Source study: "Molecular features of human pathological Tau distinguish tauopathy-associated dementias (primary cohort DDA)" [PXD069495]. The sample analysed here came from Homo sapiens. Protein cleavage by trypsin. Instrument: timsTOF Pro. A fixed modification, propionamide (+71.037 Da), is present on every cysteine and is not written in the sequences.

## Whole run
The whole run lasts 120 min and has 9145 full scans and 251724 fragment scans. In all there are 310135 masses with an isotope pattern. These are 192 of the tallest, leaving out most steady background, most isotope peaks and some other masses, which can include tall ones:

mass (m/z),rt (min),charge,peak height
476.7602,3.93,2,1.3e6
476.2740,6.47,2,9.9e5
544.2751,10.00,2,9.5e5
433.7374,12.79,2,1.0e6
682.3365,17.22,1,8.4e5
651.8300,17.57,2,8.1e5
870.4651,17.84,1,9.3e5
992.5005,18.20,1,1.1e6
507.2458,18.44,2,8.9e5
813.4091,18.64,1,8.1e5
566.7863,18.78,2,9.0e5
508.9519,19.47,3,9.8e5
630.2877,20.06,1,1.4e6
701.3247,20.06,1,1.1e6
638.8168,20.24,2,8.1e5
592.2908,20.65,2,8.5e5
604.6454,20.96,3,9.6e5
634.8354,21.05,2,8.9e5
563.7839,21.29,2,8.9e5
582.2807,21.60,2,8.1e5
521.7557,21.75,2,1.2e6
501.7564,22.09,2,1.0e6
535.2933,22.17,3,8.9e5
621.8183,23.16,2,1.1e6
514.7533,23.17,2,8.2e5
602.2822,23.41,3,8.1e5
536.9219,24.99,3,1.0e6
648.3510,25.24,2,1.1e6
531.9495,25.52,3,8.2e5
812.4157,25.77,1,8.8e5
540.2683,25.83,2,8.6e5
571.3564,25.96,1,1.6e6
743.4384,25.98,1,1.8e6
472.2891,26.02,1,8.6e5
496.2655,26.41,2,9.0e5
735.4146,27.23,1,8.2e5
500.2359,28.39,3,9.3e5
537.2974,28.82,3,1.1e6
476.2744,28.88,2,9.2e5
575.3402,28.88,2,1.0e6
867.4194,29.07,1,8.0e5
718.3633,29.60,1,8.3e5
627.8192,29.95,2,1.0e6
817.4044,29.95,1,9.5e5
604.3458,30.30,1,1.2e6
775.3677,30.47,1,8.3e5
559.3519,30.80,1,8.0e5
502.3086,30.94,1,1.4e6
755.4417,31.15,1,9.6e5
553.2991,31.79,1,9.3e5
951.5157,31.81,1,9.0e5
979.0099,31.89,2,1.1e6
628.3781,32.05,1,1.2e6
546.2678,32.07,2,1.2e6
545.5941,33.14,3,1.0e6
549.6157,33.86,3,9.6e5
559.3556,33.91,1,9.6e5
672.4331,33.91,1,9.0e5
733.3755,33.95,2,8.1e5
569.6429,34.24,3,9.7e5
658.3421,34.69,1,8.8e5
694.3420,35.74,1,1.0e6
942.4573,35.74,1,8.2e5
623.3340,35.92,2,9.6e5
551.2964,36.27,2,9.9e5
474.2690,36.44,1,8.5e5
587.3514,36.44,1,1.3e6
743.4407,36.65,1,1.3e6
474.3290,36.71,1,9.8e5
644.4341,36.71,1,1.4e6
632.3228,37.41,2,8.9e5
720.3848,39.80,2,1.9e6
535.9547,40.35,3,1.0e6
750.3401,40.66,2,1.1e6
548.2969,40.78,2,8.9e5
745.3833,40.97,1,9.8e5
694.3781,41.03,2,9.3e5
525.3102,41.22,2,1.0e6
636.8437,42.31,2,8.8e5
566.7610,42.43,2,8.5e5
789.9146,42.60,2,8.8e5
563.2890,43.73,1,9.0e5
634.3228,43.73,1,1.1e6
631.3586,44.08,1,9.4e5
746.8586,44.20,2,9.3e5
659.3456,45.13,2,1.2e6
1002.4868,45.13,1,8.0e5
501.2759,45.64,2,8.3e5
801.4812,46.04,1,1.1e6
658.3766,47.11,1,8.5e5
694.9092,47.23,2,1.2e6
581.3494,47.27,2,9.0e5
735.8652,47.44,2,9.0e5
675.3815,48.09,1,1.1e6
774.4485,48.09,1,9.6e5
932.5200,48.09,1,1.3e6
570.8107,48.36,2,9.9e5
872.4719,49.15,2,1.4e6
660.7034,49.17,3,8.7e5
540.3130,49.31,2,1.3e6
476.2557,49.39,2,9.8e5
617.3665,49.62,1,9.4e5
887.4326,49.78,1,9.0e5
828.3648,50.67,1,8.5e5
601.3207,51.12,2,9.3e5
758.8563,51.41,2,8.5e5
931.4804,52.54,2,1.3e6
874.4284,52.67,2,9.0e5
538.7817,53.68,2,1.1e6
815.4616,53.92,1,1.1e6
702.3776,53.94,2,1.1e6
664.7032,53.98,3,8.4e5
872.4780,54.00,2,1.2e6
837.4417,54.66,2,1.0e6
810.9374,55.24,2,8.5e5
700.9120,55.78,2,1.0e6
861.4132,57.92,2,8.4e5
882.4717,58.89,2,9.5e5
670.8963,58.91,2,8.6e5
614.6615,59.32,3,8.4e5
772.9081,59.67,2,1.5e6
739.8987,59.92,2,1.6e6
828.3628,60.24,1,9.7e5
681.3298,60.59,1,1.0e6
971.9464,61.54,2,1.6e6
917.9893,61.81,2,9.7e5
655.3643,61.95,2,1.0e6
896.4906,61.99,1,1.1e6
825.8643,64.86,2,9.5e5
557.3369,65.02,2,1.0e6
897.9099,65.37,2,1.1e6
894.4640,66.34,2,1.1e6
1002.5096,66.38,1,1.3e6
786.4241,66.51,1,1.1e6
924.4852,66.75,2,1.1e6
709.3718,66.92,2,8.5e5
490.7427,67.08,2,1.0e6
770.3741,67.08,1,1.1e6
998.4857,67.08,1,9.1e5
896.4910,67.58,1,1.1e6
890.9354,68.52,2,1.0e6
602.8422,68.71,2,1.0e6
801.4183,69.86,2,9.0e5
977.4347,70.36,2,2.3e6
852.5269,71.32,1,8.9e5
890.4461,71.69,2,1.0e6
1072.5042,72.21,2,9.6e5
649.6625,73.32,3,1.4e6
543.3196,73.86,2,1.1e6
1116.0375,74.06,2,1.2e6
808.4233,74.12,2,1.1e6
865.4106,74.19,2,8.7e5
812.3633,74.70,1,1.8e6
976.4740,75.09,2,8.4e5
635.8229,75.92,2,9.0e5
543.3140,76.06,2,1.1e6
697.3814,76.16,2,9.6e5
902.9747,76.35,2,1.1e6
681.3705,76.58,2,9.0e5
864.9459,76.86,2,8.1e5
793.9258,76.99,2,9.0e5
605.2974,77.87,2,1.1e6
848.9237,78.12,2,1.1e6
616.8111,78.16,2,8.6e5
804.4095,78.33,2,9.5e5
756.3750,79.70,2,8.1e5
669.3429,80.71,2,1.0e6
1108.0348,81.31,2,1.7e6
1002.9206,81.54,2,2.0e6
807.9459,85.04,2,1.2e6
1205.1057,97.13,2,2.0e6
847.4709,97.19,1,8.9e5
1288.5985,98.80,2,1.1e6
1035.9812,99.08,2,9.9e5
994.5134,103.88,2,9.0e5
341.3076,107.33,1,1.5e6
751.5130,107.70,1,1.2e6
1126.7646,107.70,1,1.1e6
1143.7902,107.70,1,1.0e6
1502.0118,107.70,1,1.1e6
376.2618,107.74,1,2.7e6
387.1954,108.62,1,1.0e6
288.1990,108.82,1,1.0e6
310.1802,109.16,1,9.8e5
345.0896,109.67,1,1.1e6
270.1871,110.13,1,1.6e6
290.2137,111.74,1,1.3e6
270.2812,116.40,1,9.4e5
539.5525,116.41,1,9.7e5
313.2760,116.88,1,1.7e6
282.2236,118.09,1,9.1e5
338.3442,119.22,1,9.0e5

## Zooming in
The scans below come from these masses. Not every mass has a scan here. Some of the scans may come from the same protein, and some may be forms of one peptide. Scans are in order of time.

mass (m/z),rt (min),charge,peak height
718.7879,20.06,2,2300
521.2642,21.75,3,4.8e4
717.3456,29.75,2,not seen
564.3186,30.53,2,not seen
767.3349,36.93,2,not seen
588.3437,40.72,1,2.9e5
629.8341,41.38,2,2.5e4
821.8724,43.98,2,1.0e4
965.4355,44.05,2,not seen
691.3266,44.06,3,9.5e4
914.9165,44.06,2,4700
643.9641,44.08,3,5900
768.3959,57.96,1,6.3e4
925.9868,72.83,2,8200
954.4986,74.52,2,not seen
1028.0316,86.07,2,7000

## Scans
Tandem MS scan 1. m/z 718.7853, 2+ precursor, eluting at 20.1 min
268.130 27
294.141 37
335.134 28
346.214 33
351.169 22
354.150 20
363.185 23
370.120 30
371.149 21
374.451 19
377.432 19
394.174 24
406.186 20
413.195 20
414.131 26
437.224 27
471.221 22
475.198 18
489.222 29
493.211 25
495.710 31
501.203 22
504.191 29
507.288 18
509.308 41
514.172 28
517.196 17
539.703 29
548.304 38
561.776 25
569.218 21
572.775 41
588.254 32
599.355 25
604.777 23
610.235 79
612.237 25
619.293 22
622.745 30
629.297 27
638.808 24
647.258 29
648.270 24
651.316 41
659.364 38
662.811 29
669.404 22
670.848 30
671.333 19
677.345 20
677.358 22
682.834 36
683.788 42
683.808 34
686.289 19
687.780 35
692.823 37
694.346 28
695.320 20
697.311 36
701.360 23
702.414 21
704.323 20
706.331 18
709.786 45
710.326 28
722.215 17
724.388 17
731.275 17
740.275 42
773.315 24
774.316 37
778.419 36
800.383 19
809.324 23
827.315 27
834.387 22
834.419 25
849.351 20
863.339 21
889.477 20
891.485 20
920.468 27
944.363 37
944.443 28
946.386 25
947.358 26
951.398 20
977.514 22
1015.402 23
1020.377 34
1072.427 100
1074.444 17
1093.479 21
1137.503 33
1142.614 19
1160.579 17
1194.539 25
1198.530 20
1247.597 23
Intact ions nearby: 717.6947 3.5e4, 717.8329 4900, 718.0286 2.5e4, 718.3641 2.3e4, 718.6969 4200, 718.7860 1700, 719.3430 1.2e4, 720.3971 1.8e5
Candidates, best first:
- GGSYGAGNYGM[Oxidation]CGR | 75%
- none of these | 25%
Fragment annotation: 406.186 is y3; 475.198 is b6-H2O; 489.222 is y4-CH4SO; 493.211 is b6; 610.235 is y5; 709.786 is precursor-H2O++; 773.315 is y6; 809.324 is b9-H2O; 944.363 is y8; 1015.402 is y9; 1072.427 is y10

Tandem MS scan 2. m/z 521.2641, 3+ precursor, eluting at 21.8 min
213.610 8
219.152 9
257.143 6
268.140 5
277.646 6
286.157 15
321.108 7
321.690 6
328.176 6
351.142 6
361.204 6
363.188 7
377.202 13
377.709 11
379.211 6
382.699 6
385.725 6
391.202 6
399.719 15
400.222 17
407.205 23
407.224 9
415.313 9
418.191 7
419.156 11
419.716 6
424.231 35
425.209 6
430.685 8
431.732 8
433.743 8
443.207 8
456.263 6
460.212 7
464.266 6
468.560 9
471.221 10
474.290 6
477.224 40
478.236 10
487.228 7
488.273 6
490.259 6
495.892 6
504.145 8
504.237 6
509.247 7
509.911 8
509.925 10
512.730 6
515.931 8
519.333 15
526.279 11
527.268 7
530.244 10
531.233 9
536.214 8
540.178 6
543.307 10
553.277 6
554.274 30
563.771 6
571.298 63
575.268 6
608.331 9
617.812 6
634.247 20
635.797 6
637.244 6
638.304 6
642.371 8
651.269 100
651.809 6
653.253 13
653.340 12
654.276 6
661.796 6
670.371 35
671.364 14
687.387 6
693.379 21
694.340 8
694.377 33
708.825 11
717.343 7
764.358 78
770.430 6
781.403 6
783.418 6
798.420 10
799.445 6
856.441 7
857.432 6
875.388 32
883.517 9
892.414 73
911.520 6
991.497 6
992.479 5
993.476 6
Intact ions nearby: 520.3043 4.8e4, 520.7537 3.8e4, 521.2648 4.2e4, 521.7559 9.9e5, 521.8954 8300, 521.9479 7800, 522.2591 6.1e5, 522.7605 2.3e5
Candidates, best first:
- KGTHFVQLCCQR | 99%
Fragment annotation: 286.157 is b5++; 391.202 is b7-NH3++; 399.719 is b7++; 407.205 is b4-NH3; 424.231 is b4; 443.207 is internal GTHF; 456.263 is b8++; 477.224 is y3; 543.307 is a5; 554.274 is b5-NH3; 571.298 is b5; 634.247 is y4-NH3; 638.304 is y9++; 642.371 is a6; 651.269 is y4; 653.340 is b6-NH3; 670.371 is b6; 694.340 is b11++; 708.825 is y11-NH3++; 717.343 is y11++; 764.358 is y5; 770.430 is a7; 781.403 is b7-NH3; 798.420 is b7; 875.388 is y6-NH3; 883.517 is a8; 892.414 is y6; 911.520 is b8; 991.497 is y7

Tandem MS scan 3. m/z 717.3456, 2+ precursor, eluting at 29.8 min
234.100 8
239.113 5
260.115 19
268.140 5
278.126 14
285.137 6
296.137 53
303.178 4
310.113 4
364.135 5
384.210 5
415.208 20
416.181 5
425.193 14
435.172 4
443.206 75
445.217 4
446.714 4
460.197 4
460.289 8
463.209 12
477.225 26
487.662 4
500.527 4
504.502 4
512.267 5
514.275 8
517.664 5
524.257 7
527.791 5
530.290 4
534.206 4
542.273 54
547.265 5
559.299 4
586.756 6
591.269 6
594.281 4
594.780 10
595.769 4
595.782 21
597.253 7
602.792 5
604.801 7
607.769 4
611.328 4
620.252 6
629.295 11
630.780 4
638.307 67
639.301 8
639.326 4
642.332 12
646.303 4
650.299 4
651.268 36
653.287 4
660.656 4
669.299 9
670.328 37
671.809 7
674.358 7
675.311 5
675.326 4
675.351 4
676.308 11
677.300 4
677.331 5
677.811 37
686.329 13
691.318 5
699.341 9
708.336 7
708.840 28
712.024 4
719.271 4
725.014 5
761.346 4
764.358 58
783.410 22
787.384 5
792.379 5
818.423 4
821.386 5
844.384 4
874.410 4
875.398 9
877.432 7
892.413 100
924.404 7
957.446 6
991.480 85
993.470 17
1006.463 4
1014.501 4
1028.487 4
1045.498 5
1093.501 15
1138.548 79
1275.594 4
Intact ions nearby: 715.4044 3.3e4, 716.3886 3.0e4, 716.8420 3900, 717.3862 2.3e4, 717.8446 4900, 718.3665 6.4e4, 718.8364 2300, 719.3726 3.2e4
Compared with scan 2, this peptide measures about 128.09 Da lighter. Recurring here: scan 2's y3, y4, y5, y6, y7 and y9++. Moved by the same mass: scan 2's b4 to 296.137 (b3 here), b5 to 443.206 (b4 here), b6 to 542.273 (b5 here), b7 to 670.328 (b6 here), b8 to 783.410 (b7 here).
Candidates, best first:
- GTHFVQLCCQR | 99%
Fragment annotation: 239.113 is internal TH; 268.140 is a3; 278.126 is b3-H2O; 285.137 is internal HF; 296.137 is b3; 303.178 is y2; 415.208 is a4; 425.193 is b4-H2O; 443.206 is b4; 446.714 is y6++; 460.197 is y3-NH3; 477.225 is y3; 514.275 is a5; 524.257 is b5-H2O; 542.273 is b5; 638.307 is y9++; 642.332 is a6; 651.268 is y4; 670.328 is b6; 708.336 is precursor-H2O++; 708.840 is precursor-NH3++; 764.358 is y5; 783.410 is b7; 875.398 is y6-NH3; 892.413 is y6; 957.446 is b8; 991.480 is y7; 1138.548 is y8; 1275.594 is y9

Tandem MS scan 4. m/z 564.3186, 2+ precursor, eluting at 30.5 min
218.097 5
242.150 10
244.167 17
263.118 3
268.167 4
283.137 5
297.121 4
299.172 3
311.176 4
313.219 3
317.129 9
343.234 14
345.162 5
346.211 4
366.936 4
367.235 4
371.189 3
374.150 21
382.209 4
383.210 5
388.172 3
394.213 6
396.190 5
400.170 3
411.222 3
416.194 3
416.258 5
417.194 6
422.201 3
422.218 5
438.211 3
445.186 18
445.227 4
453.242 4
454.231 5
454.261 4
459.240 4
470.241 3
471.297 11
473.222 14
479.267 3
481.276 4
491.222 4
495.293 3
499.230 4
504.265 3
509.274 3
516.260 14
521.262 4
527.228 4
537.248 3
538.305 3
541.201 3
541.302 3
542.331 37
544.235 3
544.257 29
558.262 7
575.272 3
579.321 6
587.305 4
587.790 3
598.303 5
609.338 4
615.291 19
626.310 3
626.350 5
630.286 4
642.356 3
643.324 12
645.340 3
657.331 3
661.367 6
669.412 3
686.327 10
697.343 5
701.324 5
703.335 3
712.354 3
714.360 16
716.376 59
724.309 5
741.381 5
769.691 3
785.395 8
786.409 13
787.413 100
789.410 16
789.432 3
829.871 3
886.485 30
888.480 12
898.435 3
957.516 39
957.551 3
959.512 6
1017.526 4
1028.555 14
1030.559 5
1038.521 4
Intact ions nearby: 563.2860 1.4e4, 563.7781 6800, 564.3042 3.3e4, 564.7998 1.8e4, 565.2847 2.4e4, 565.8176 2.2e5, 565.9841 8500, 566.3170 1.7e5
Candidates, best first:
- VAAVACAQVPK | 99%
Fragment annotation: 242.150 is b3; 244.167 is y2; 299.172 is internal AQV; 317.129 is internal ACA; 343.234 is y3; 345.162 is internal VAC; 374.150 is internal CAQ; 394.213 is y7++; 416.194 is internal AVAC; 445.186 is internal ACAQ; 454.261 is y4-NH3; 471.297 is y4; 473.222 is internal CAQV; 479.267 is y9++; 542.331 is y5; 657.331 is b7; 716.376 is y6; 785.395 is b8; 787.413 is y7; 886.485 is y8; 957.516 is y9; 1028.555 is y10

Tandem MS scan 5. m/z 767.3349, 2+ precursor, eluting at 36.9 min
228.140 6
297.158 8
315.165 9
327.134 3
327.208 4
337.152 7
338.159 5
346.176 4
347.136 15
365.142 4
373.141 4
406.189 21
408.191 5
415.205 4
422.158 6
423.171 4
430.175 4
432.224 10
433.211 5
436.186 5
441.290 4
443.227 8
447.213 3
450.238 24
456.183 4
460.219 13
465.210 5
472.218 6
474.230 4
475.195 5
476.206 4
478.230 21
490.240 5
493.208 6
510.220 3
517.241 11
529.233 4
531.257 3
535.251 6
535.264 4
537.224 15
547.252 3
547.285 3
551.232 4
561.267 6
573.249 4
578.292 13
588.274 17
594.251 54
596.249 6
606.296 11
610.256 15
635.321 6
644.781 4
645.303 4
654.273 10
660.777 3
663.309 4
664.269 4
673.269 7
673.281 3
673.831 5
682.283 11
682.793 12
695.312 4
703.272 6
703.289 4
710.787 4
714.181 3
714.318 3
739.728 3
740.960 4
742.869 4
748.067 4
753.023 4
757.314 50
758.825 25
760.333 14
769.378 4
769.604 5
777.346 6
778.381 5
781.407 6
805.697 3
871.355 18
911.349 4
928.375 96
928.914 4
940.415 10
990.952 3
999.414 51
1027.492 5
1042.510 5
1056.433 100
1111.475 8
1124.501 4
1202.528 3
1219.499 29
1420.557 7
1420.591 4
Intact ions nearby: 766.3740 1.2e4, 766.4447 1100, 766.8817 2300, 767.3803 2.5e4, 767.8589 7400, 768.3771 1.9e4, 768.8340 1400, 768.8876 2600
Candidates, best first:
- IGGSYGAGNYGMCGR | 99%
Fragment annotation: 297.158 is b4-H2O; 315.165 is b4; 406.189 is y3; 436.186 is y7++; 450.238 is a5; 456.183 is y8-NH3++; 460.219 is b5-H2O; 478.230 is b5; 517.241 is b6-H2O; 535.251 is b6; 537.224 is y4; 578.292 is a7; 588.274 is b7-H2O; 594.251 is y5; 606.296 is b7; 610.256 is y11++; 645.303 is b8-H2O; 663.309 is b8; 673.269 is y13-H2O++; 682.283 is y13++; 710.787 is y14++; 757.314 is y6; 758.825 is precursor-NH3++; 760.333 is b9-NH3; 777.346 is b9; 871.355 is y7; 911.349 is y8-NH3; 928.375 is y8; 940.415 is b10; 999.414 is y9; 1056.433 is y10; 1219.499 is y11; 1420.557 is y14

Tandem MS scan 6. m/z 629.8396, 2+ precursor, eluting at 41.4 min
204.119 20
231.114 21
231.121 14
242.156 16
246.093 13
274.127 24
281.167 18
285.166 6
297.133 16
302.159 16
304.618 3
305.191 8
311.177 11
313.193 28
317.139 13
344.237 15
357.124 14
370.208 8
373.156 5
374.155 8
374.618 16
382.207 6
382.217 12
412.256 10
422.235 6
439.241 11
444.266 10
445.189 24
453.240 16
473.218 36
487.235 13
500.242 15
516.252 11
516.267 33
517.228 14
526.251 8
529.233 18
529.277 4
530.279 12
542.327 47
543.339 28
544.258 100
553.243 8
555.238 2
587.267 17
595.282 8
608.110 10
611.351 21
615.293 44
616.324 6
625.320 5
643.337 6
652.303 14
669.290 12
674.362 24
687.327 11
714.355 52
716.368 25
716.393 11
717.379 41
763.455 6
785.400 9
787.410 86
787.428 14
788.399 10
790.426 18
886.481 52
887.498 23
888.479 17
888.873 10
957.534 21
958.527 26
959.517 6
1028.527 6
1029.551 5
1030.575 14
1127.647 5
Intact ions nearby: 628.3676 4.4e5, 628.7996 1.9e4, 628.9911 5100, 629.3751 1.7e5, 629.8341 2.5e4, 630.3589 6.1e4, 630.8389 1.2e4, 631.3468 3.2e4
Relative to scan 4, this peptide measures about 131.04 Da heavier. Recurring here: that scan's y5, y6, y7, y8 and y9.
Candidates, best first:
- MVAAVACAQVPK | 99%
Fragment annotation: 231.114 is b2; 302.159 is b3; 542.327 is y5; 716.368 is y6; 787.410 is y7; 886.481 is y8; 957.534 is y9

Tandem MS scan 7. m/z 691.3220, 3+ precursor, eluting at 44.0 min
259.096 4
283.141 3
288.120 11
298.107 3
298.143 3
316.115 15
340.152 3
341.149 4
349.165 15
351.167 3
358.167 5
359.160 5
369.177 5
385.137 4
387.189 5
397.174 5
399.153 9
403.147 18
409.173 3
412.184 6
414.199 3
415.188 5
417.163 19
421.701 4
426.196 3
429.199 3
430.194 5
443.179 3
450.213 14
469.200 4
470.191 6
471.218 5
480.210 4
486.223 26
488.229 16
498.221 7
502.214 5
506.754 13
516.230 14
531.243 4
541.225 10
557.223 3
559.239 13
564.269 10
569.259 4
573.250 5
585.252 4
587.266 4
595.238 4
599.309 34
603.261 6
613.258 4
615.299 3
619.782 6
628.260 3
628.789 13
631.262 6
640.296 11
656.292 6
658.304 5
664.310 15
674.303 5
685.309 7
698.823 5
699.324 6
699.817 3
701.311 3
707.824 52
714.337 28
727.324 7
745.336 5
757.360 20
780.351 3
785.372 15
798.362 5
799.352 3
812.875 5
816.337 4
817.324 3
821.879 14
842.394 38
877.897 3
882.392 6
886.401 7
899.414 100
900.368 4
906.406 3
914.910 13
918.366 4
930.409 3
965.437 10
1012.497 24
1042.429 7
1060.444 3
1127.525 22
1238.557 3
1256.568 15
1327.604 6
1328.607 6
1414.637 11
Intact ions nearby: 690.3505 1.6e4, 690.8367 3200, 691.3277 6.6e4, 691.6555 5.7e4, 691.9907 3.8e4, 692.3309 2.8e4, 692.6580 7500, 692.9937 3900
Candidates, best first:
- AATGEEVSAEDLGGADLHCR | 99%
Fragment annotation: 283.141 is b4-H2O; 288.120 is internal TGE; 316.115 is internal GEE; 349.165 is y2; 387.189 is internal EVSA; 403.147 is internal SAED; 412.184 is b5-H2O; 417.163 is internal TGEE; 421.701 is y7++; 429.199 is internal AEDL; 430.194 is b5; 450.213 is y8++; 469.200 is y3-NH3; 486.223 is y3; 506.754 is y9++; 531.243 is a6; 541.225 is b6-H2O; 559.239 is b6; 564.269 is y10++; 599.309 is y4; 619.782 is y11-H2O++; 628.789 is y11++; 640.296 is b7-H2O; 658.304 is b7; 664.310 is y12++; 685.309 is precursor-H2O+++; 698.823 is y13-H2O++; 699.324 is y13-H2O++ M+1; 707.824 is y13++; 714.337 is y5; 727.324 is b8-H2O; 745.336 is b8; 757.360 is y14++; 785.372 is y6; 798.362 is b9-H2O; 812.875 is y15-H2O++; 821.879 is y15++; 842.394 is y7; 882.392 is y8-NH3; 886.401 is y16++; 899.414 is y8; 906.406 is y17-NH3++; 914.910 is y17++; 965.437 is y18++; 1012.497 is y9; 1042.429 is b11-H2O; 1060.444 is b11; 1127.525 is y10; 1238.557 is y11-H2O; 1256.568 is y11; 1327.604 is y12; 1328.607 is y12 M+1; 1414.637 is y13

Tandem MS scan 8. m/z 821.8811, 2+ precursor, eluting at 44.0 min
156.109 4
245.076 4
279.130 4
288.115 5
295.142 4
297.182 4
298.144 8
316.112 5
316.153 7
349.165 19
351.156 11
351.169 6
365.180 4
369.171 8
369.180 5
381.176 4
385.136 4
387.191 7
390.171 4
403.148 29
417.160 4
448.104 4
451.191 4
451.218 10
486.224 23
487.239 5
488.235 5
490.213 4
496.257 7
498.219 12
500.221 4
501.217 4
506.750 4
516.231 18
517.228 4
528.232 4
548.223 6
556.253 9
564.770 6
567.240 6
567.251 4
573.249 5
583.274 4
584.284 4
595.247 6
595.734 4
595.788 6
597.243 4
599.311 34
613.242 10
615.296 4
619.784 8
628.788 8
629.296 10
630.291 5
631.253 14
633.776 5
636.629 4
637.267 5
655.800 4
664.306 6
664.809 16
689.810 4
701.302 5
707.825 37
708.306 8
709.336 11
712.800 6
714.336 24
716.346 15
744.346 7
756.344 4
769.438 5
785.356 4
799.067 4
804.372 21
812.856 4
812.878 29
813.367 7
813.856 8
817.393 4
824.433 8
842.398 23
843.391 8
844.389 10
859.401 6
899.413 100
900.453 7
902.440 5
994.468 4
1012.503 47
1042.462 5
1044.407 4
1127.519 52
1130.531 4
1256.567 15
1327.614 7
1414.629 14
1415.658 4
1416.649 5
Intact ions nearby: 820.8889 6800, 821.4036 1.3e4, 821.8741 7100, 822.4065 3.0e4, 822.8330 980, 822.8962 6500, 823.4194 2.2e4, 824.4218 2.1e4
Relative to scan 7, the neutral mass is about 429.20 Da lighter. Recurring here: that scan's y9++, y10, y11, y11++, y12, y12++, y13 and y13++. Shifted by that mass: that scan's b11 to 631.253 (b6 here).
Candidates, best first:
- EVSAEDLGGADLHCR | 99%
Fragment annotation: 245.076 is internal ED; 298.144 is b3-H2O; 316.112 is internal AED; 316.153 is b3; 349.165 is y2; 369.180 is b4-H2O; 387.191 is b4; 403.148 is internal SAED; 486.224 is y3; 488.235 is a5; 498.219 is b5-H2O; 506.750 is y9++; 516.231 is b5; 599.311 is y4; 613.242 is b6-H2O; 619.784 is y11-H2O++; 628.788 is y11++; 629.296 is y11++ M+1; 631.253 is b6; 655.800 is y12-NH3++; 664.306 is y12++; 707.825 is y13++; 714.336 is y5; 716.346 is a7; 744.346 is b7; 812.878 is precursor-H2O++; 813.367 is precursor-NH3++; 842.398 is y7; 899.413 is y8; 1012.503 is y9; 1127.519 is y10; 1256.567 is y11; 1327.614 is y12; 1414.629 is y13

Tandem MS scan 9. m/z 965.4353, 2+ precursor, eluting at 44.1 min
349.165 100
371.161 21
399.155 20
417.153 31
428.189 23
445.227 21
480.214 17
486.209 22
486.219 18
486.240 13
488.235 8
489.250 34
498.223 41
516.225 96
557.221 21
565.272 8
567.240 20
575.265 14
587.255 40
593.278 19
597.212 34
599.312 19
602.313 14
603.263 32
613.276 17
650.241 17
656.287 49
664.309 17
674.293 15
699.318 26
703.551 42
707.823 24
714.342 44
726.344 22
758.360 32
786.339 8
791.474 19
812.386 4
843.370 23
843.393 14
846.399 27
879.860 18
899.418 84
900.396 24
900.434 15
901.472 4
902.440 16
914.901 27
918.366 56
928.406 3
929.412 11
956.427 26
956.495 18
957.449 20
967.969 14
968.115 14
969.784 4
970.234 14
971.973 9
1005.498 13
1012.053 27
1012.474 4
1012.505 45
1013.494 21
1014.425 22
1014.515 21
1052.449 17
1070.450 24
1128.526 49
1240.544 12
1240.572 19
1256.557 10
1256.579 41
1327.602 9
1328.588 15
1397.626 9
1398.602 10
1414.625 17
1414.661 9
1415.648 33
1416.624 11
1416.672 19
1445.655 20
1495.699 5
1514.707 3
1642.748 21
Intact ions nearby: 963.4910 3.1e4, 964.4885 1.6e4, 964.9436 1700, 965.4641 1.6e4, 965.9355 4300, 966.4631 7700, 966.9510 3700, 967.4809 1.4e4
Relative to scan 7, the neutral mass is about 142.09 Da lighter. Recurring here: that scan's y8, y9, y11, y12, y12++, y13, y13++ and y17++. Moved by the same mass: that scan's b6 to 417.153 (b4 here), b7 to 516.225 (b5 here), b8 to 603.263 (b6 here), b11 to 918.366 (b9 here).
Candidates, best first:
- TGEEVSAEDLGGADLHCR | 99%
Fragment annotation: 349.165 is y2; 399.155 is b4-H2O; 417.153 is b4; 486.219 is y3; 488.235 is a5; 498.223 is b5-H2O; 516.225 is b5; 575.265 is a6; 599.312 is y4; 603.263 is b6; 656.287 is b7-H2O; 664.309 is y12++; 674.293 is b7; 699.318 is y13-NH3++; 707.823 is y13++; 714.342 is y5; 899.418 is y8; 914.901 is y17++; 918.366 is b9; 956.427 is precursor-H2O++; 1012.505 is y9; 1070.450 is b11-H2O; 1256.579 is y11; 1327.602 is y12; 1397.626 is y13-NH3; 1414.625 is y13; 1495.699 is y14-H2O; 1642.748 is y15

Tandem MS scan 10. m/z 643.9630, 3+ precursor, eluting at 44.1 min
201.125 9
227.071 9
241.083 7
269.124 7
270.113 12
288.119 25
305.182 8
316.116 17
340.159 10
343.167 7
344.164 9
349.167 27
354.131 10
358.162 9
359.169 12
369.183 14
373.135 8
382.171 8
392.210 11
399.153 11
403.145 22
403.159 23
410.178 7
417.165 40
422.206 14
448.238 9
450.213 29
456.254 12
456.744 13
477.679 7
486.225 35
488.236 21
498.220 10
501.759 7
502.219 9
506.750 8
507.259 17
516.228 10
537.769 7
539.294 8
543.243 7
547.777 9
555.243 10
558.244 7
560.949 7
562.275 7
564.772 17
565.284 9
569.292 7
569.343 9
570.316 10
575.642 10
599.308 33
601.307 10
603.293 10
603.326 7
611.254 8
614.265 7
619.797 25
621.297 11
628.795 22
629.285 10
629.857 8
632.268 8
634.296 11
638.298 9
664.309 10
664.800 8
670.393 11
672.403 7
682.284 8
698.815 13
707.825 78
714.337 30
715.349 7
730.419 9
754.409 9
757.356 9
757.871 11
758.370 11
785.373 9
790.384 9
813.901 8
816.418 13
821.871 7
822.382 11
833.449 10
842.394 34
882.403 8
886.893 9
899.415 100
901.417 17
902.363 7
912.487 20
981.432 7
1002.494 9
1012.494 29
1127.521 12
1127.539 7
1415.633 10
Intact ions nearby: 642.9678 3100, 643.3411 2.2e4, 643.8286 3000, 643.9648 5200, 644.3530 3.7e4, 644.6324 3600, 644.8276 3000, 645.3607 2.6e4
The same neutral mass as scan 9, at another charge and at about the same time. Recurring here: scan 9's y2, y3, y4, y5, y8, y9, y12++ and y13++.
Candidates, best first:
- TGEEVSAEDLGGADLHCR | 99%
Fragment annotation: 270.113 is b3-H2O; 288.119 is b3; 316.116 is internal GEE; 349.167 is y2; 358.162 is internal EEV; 399.153 is b4-H2O; 403.145 is internal SAED; 417.165 is b4; 450.213 is y8++; 486.225 is y3; 488.236 is a5; 498.220 is b5-H2O; 506.750 is y9++; 516.228 is b5; 599.308 is y4; 628.795 is y11++; 664.309 is y12++; 698.815 is y13-H2O++; 707.825 is y13++; 714.337 is y5; 757.356 is y14++; 785.373 is y6; 821.871 is y15++; 842.394 is y7; 882.403 is y8-NH3; 899.415 is y8; 1012.494 is y9; 1127.521 is y10

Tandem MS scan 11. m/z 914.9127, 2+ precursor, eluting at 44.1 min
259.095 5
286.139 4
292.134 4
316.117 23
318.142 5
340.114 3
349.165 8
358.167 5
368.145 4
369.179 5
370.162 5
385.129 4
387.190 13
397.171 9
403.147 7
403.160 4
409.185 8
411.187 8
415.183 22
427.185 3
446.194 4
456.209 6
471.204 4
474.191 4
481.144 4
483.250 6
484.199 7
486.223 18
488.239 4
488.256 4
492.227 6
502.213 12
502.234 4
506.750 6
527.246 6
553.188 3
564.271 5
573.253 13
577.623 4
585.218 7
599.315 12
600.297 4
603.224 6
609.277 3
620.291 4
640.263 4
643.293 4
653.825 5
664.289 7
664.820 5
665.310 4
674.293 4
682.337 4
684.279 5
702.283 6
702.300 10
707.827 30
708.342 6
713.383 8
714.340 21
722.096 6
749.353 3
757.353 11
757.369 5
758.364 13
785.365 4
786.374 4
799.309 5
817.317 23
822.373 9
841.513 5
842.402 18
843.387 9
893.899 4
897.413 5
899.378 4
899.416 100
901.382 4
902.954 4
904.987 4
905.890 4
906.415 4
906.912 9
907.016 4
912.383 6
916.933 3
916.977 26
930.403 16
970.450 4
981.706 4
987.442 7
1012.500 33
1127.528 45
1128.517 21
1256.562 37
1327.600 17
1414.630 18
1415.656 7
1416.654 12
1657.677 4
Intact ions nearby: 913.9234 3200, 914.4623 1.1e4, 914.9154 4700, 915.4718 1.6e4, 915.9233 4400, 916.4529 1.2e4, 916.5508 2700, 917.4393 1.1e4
Relative to scan 9, this peptide measures about 101.05 Da lighter. Recurring here: scan 9's y4, y5, y8, y9, y11, y12, y13 and y13++. Moved by the same mass: scan 9's b4 to 316.117 (b3 here), b5 to 415.183 (b4 here), b6 to 502.213 (b5 here), b7 to 573.253 (b6 here), b9 to 817.317 (b8 here).
Candidates, best first:
- GEEVSAEDLGGADLHCR | 99%
Fragment annotation: 286.139 is internal DLG; 316.117 is b3; 349.165 is y2; 387.190 is a4; 397.171 is b4-H2O; 403.147 is internal SAED; 415.183 is b4; 484.199 is b5-H2O; 486.223 is y3; 502.213 is b5; 506.750 is y9++; 564.271 is y10++; 573.253 is b6; 599.315 is y4; 684.279 is b7-H2O; 702.300 is b7; 707.827 is y13++; 714.340 is y5; 757.353 is y14++; 785.365 is y6; 799.309 is b8-H2O; 817.317 is b8; 842.402 is y7; 899.416 is y8; 905.890 is precursor-H2O++; 912.383 is b9-H2O; 930.403 is b9; 987.442 is b10; 1012.500 is y9; 1127.528 is y10; 1256.562 is y11; 1327.600 is y12; 1414.630 is y13

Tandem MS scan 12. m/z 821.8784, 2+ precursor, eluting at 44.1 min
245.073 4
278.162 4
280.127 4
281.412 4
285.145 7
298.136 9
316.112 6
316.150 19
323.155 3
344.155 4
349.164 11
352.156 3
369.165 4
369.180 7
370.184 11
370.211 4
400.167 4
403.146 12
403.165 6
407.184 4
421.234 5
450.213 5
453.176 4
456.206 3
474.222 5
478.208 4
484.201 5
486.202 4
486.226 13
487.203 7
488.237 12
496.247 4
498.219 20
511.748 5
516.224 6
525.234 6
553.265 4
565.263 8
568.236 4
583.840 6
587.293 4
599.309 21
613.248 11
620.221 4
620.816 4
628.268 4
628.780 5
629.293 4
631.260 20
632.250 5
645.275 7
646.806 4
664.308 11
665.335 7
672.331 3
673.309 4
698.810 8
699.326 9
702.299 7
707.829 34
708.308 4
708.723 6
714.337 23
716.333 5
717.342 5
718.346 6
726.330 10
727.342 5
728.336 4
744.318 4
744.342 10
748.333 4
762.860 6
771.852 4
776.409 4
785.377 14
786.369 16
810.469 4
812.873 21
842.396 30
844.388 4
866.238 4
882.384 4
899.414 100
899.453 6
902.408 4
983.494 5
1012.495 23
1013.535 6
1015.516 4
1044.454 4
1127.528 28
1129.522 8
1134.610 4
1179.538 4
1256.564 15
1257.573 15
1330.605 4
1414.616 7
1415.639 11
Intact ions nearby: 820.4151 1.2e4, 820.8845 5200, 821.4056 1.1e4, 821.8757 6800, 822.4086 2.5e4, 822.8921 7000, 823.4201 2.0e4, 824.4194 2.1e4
Same precursor as scan 8 and at about the same time. Shared peaks include scan 8's y8, y9, y10, y11, y11++, y12++, y13 and y13++.
Candidates, best first:
- EVSAEDLGGADLHCR | 99%
Fragment annotation: 298.136 is b3-H2O; 316.112 is internal AED; 316.150 is b3; 349.164 is y2; 369.180 is b4-H2O; 403.146 is internal SAED; 450.213 is y8++; 486.226 is y3; 488.237 is a5; 498.219 is b5-H2O; 516.224 is b5; 599.309 is y4; 613.248 is b6-H2O; 628.780 is y11++; 631.260 is b6; 664.308 is y12++; 698.810 is y13-H2O++; 707.829 is y13++; 714.337 is y5; 726.330 is b7-H2O; 744.342 is b7; 785.377 is y6; 812.873 is precursor-H2O++; 842.396 is y7; 882.384 is y8-NH3; 899.414 is y8; 1012.495 is y9; 1044.454 is b11; 1127.528 is y10; 1256.564 is y11; 1257.573 is y11 M+1; 1414.616 is y13

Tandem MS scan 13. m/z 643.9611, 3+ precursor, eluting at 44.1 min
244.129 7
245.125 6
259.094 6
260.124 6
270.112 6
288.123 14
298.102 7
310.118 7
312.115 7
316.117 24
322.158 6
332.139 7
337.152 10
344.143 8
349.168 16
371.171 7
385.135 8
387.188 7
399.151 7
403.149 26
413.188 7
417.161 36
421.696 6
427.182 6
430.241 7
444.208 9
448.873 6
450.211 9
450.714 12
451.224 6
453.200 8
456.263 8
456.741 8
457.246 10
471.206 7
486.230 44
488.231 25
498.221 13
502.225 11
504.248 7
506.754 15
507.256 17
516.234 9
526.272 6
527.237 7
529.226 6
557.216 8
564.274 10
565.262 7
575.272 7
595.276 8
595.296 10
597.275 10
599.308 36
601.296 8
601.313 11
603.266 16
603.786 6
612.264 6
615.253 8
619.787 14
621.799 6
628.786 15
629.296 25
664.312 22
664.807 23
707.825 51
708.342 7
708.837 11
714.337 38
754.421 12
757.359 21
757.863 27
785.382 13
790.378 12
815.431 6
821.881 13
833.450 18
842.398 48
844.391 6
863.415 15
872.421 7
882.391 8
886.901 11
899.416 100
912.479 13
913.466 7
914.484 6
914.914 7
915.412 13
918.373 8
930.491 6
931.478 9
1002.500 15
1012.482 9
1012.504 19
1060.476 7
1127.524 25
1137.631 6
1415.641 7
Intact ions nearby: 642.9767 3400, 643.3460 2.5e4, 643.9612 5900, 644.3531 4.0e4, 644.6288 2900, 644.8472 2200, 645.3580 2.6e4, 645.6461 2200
Same neutral mass as scan 9, in a different charge state and at about the same time. Shared peaks include that scan's y3, y4, y5, y8, y9, y12++, y13++ and y17++.
Candidates, best first:
- TGEEVSAEDLGGADLHCR | 99%
Fragment annotation: 259.094 is internal EE; 260.124 is a3; 270.112 is b3-H2O; 288.123 is b3; 298.102 is internal GEE-H2O; 312.115 is internal HC; 316.117 is internal GEE; 332.139 is y2-NH3; 349.168 is y2; 387.188 is internal EVSA; 399.151 is b4-H2O; 403.149 is internal SAED; 413.188 is y7-NH3++; 417.161 is b4; 421.696 is y7++; 450.211 is y8++; 486.230 is y3; 498.221 is b5-H2O; 506.754 is y9++; 507.256 is y9++ M+1; 516.234 is b5; 564.274 is y10++; 575.272 is a6; 599.308 is y4; 603.266 is b6; 619.787 is y11-H2O++; 628.786 is y11++; 664.312 is y12++; 664.807 is y12++ M+1; 707.825 is y13++; 714.337 is y5; 757.359 is y14++; 757.863 is y14++ M+1; 785.382 is y6; 821.881 is y15++; 842.398 is y7; 882.391 is y8-NH3; 899.416 is y8; 914.914 is y17++; 915.412 is y17++ M+1; 918.373 is b9; 1012.504 is y9; 1127.524 is y10

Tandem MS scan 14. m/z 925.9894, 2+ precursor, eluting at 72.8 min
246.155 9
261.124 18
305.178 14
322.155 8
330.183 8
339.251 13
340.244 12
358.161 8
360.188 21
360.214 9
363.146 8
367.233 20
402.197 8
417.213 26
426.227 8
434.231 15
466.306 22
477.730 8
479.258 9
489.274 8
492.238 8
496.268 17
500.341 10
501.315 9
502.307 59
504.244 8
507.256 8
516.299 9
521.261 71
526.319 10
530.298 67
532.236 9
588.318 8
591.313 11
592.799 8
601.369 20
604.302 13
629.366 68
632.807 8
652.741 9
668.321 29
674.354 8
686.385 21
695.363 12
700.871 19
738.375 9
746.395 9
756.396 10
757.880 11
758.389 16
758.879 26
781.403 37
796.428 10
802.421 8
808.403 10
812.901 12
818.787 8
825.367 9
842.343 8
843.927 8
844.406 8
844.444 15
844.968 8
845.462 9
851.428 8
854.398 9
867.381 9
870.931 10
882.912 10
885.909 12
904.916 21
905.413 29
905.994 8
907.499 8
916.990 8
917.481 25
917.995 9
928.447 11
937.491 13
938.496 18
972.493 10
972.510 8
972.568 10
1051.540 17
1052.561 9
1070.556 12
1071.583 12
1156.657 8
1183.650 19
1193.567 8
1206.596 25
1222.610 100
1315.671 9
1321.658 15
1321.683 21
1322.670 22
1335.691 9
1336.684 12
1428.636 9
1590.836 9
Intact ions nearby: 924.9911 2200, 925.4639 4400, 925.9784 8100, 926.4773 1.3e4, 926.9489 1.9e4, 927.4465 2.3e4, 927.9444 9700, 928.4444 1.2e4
Candidates, best first:
- YPVGIVGNNGVLFSESAK | 99%
Fragment annotation: 261.124 is b2; 305.178 is y3; 360.188 is b3; 367.233 is internal PVGI; 417.213 is b4; 434.231 is y4; 521.261 is y5; 530.298 is b5; 601.369 is a6; 629.366 is b6; 668.321 is y6; 686.385 is b7; 746.395 is y15++; 781.403 is y7; 844.444 is y17++; 916.990 is precursor-H2O++; 917.481 is precursor-NH3++; 937.491 is y9; 1051.540 is y10; 1052.561 is b11-H2O; 1070.556 is b11; 1183.650 is b12; 1222.610 is y12; 1321.683 is y13; 1590.836 is y16

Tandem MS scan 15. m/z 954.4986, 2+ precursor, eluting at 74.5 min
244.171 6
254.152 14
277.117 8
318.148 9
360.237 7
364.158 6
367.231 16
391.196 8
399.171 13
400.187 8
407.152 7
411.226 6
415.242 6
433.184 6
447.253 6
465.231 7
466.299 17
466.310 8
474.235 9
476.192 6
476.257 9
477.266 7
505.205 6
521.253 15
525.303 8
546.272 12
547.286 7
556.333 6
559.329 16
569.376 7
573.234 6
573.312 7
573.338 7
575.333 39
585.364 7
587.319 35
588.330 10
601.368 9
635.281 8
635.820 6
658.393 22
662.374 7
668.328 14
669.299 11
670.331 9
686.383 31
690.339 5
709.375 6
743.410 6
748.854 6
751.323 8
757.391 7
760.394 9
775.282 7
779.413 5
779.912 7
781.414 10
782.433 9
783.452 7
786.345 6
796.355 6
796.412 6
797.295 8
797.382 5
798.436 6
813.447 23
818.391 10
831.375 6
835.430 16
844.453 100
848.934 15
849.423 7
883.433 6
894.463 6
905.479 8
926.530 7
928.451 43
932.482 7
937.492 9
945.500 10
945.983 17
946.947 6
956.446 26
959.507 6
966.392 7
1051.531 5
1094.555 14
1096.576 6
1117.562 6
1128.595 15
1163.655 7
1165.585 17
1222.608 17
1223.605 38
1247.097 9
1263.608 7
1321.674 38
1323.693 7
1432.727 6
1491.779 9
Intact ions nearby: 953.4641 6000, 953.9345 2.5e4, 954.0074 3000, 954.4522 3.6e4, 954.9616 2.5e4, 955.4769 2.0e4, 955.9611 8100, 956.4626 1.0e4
Compared with scan 14, this peptide measures about 57.02 Da heavier. Recurring here: that scan's y5, y6, y7, y9, y10, y12, y13 and y17++. Moved by the same mass: scan 14's b2 to 318.148 (b3 here), b4 to 474.235 (b5 here), b5 to 587.319 (b6 here), b6 to 686.383 (b7 here), b7 to 743.410 (b8 here).
Candidates, best first:
- GYPVGIVGNNGVLFSESAK | 99%
Fragment annotation: 318.148 is b3; 466.299 is internal PVGIV; 474.235 is b5; 521.253 is y5; 587.319 is b6; 658.393 is a7; 668.328 is y6; 686.383 is b7; 709.375 is y14-NH3++; 743.410 is b8; 781.414 is y7; 844.453 is y17++; 937.492 is y9; 945.500 is precursor-H2O++; 945.983 is precursor-NH3++; 1051.531 is y10; 1165.585 is y11; 1222.608 is y12; 1321.674 is y13; 1491.779 is y15

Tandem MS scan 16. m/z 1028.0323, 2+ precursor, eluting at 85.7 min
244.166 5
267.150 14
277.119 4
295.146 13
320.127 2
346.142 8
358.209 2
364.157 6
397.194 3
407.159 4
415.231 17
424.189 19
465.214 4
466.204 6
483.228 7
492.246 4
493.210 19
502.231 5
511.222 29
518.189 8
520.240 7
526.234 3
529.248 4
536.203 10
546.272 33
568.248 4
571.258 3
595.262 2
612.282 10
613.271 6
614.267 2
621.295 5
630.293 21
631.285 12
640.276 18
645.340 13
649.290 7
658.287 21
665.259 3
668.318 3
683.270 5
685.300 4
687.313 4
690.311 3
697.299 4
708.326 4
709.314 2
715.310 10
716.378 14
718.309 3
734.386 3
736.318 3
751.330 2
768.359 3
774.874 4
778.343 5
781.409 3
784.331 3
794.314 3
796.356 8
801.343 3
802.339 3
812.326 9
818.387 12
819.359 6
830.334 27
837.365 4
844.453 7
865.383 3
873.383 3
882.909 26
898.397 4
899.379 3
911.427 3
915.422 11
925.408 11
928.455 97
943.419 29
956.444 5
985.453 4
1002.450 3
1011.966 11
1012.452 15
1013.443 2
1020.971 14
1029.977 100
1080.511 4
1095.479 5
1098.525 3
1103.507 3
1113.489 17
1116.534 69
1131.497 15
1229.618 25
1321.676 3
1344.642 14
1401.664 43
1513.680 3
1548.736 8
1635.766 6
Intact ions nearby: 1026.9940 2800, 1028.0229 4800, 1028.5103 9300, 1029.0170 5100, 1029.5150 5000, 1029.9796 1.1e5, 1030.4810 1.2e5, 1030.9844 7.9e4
Candidates, best first:
- FGYPVGIVGNNGVLFSESAK | 45%
- none of these | 55%
Fragment annotation: 465.214 is b4; 546.272 is b5-H2O; 621.295 is b6; 668.318 is y6; 716.378 is b7-H2O; 734.386 is b7; 781.409 is y7; 844.453 is y17++; 1321.676 is y13

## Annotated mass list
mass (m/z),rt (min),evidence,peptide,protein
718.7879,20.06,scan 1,GGSYGAGNYGM[Oxidation]CGR (uncertain),"MCCC2, if the peptide is right"
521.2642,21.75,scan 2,KGTHFVQLCCQR,MCCC2
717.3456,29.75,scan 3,GTHFVQLCCQR,MCCC2
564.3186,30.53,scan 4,VAAVACAQVPK,MCCC2
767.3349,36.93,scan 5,IGGSYGAGNYGMCGR,MCCC2
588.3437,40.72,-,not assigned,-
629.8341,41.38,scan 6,MVAAVACAQVPK,MCCC2
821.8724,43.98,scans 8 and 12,EVSAEDLGGADLHCR,MCCC2
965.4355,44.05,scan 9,TGEEVSAEDLGGADLHCR,MCCC2
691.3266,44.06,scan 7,AATGEEVSAEDLGGADLHCR,MCCC2
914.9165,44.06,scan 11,GEEVSAEDLGGADLHCR,MCCC2
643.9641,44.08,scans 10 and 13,TGEEVSAEDLGGADLHCR,MCCC2
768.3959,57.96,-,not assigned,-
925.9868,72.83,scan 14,YPVGIVGNNGVLFSESAK,MCCC2
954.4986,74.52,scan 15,GYPVGIVGNNGVLFSESAK,MCCC2
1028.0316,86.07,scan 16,FGYPVGIVGNNGVLFSESAK (only a guess),"MCCC2, if the peptide is right"

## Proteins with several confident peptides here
- Scans 2, 3, 4, 5, 6, 7, 8, 9, 10, 11, 12, 13, 14 and 15: 11 peptides of Methylcrotonoyl-CoA carboxylase beta chain, mitochondrial (MCCC2, Q9HCC0). These scans cover residues 249-268, 364-394, 425-436 and 441-455 of its 563 residues. Scans 1 and 16 may belong here too.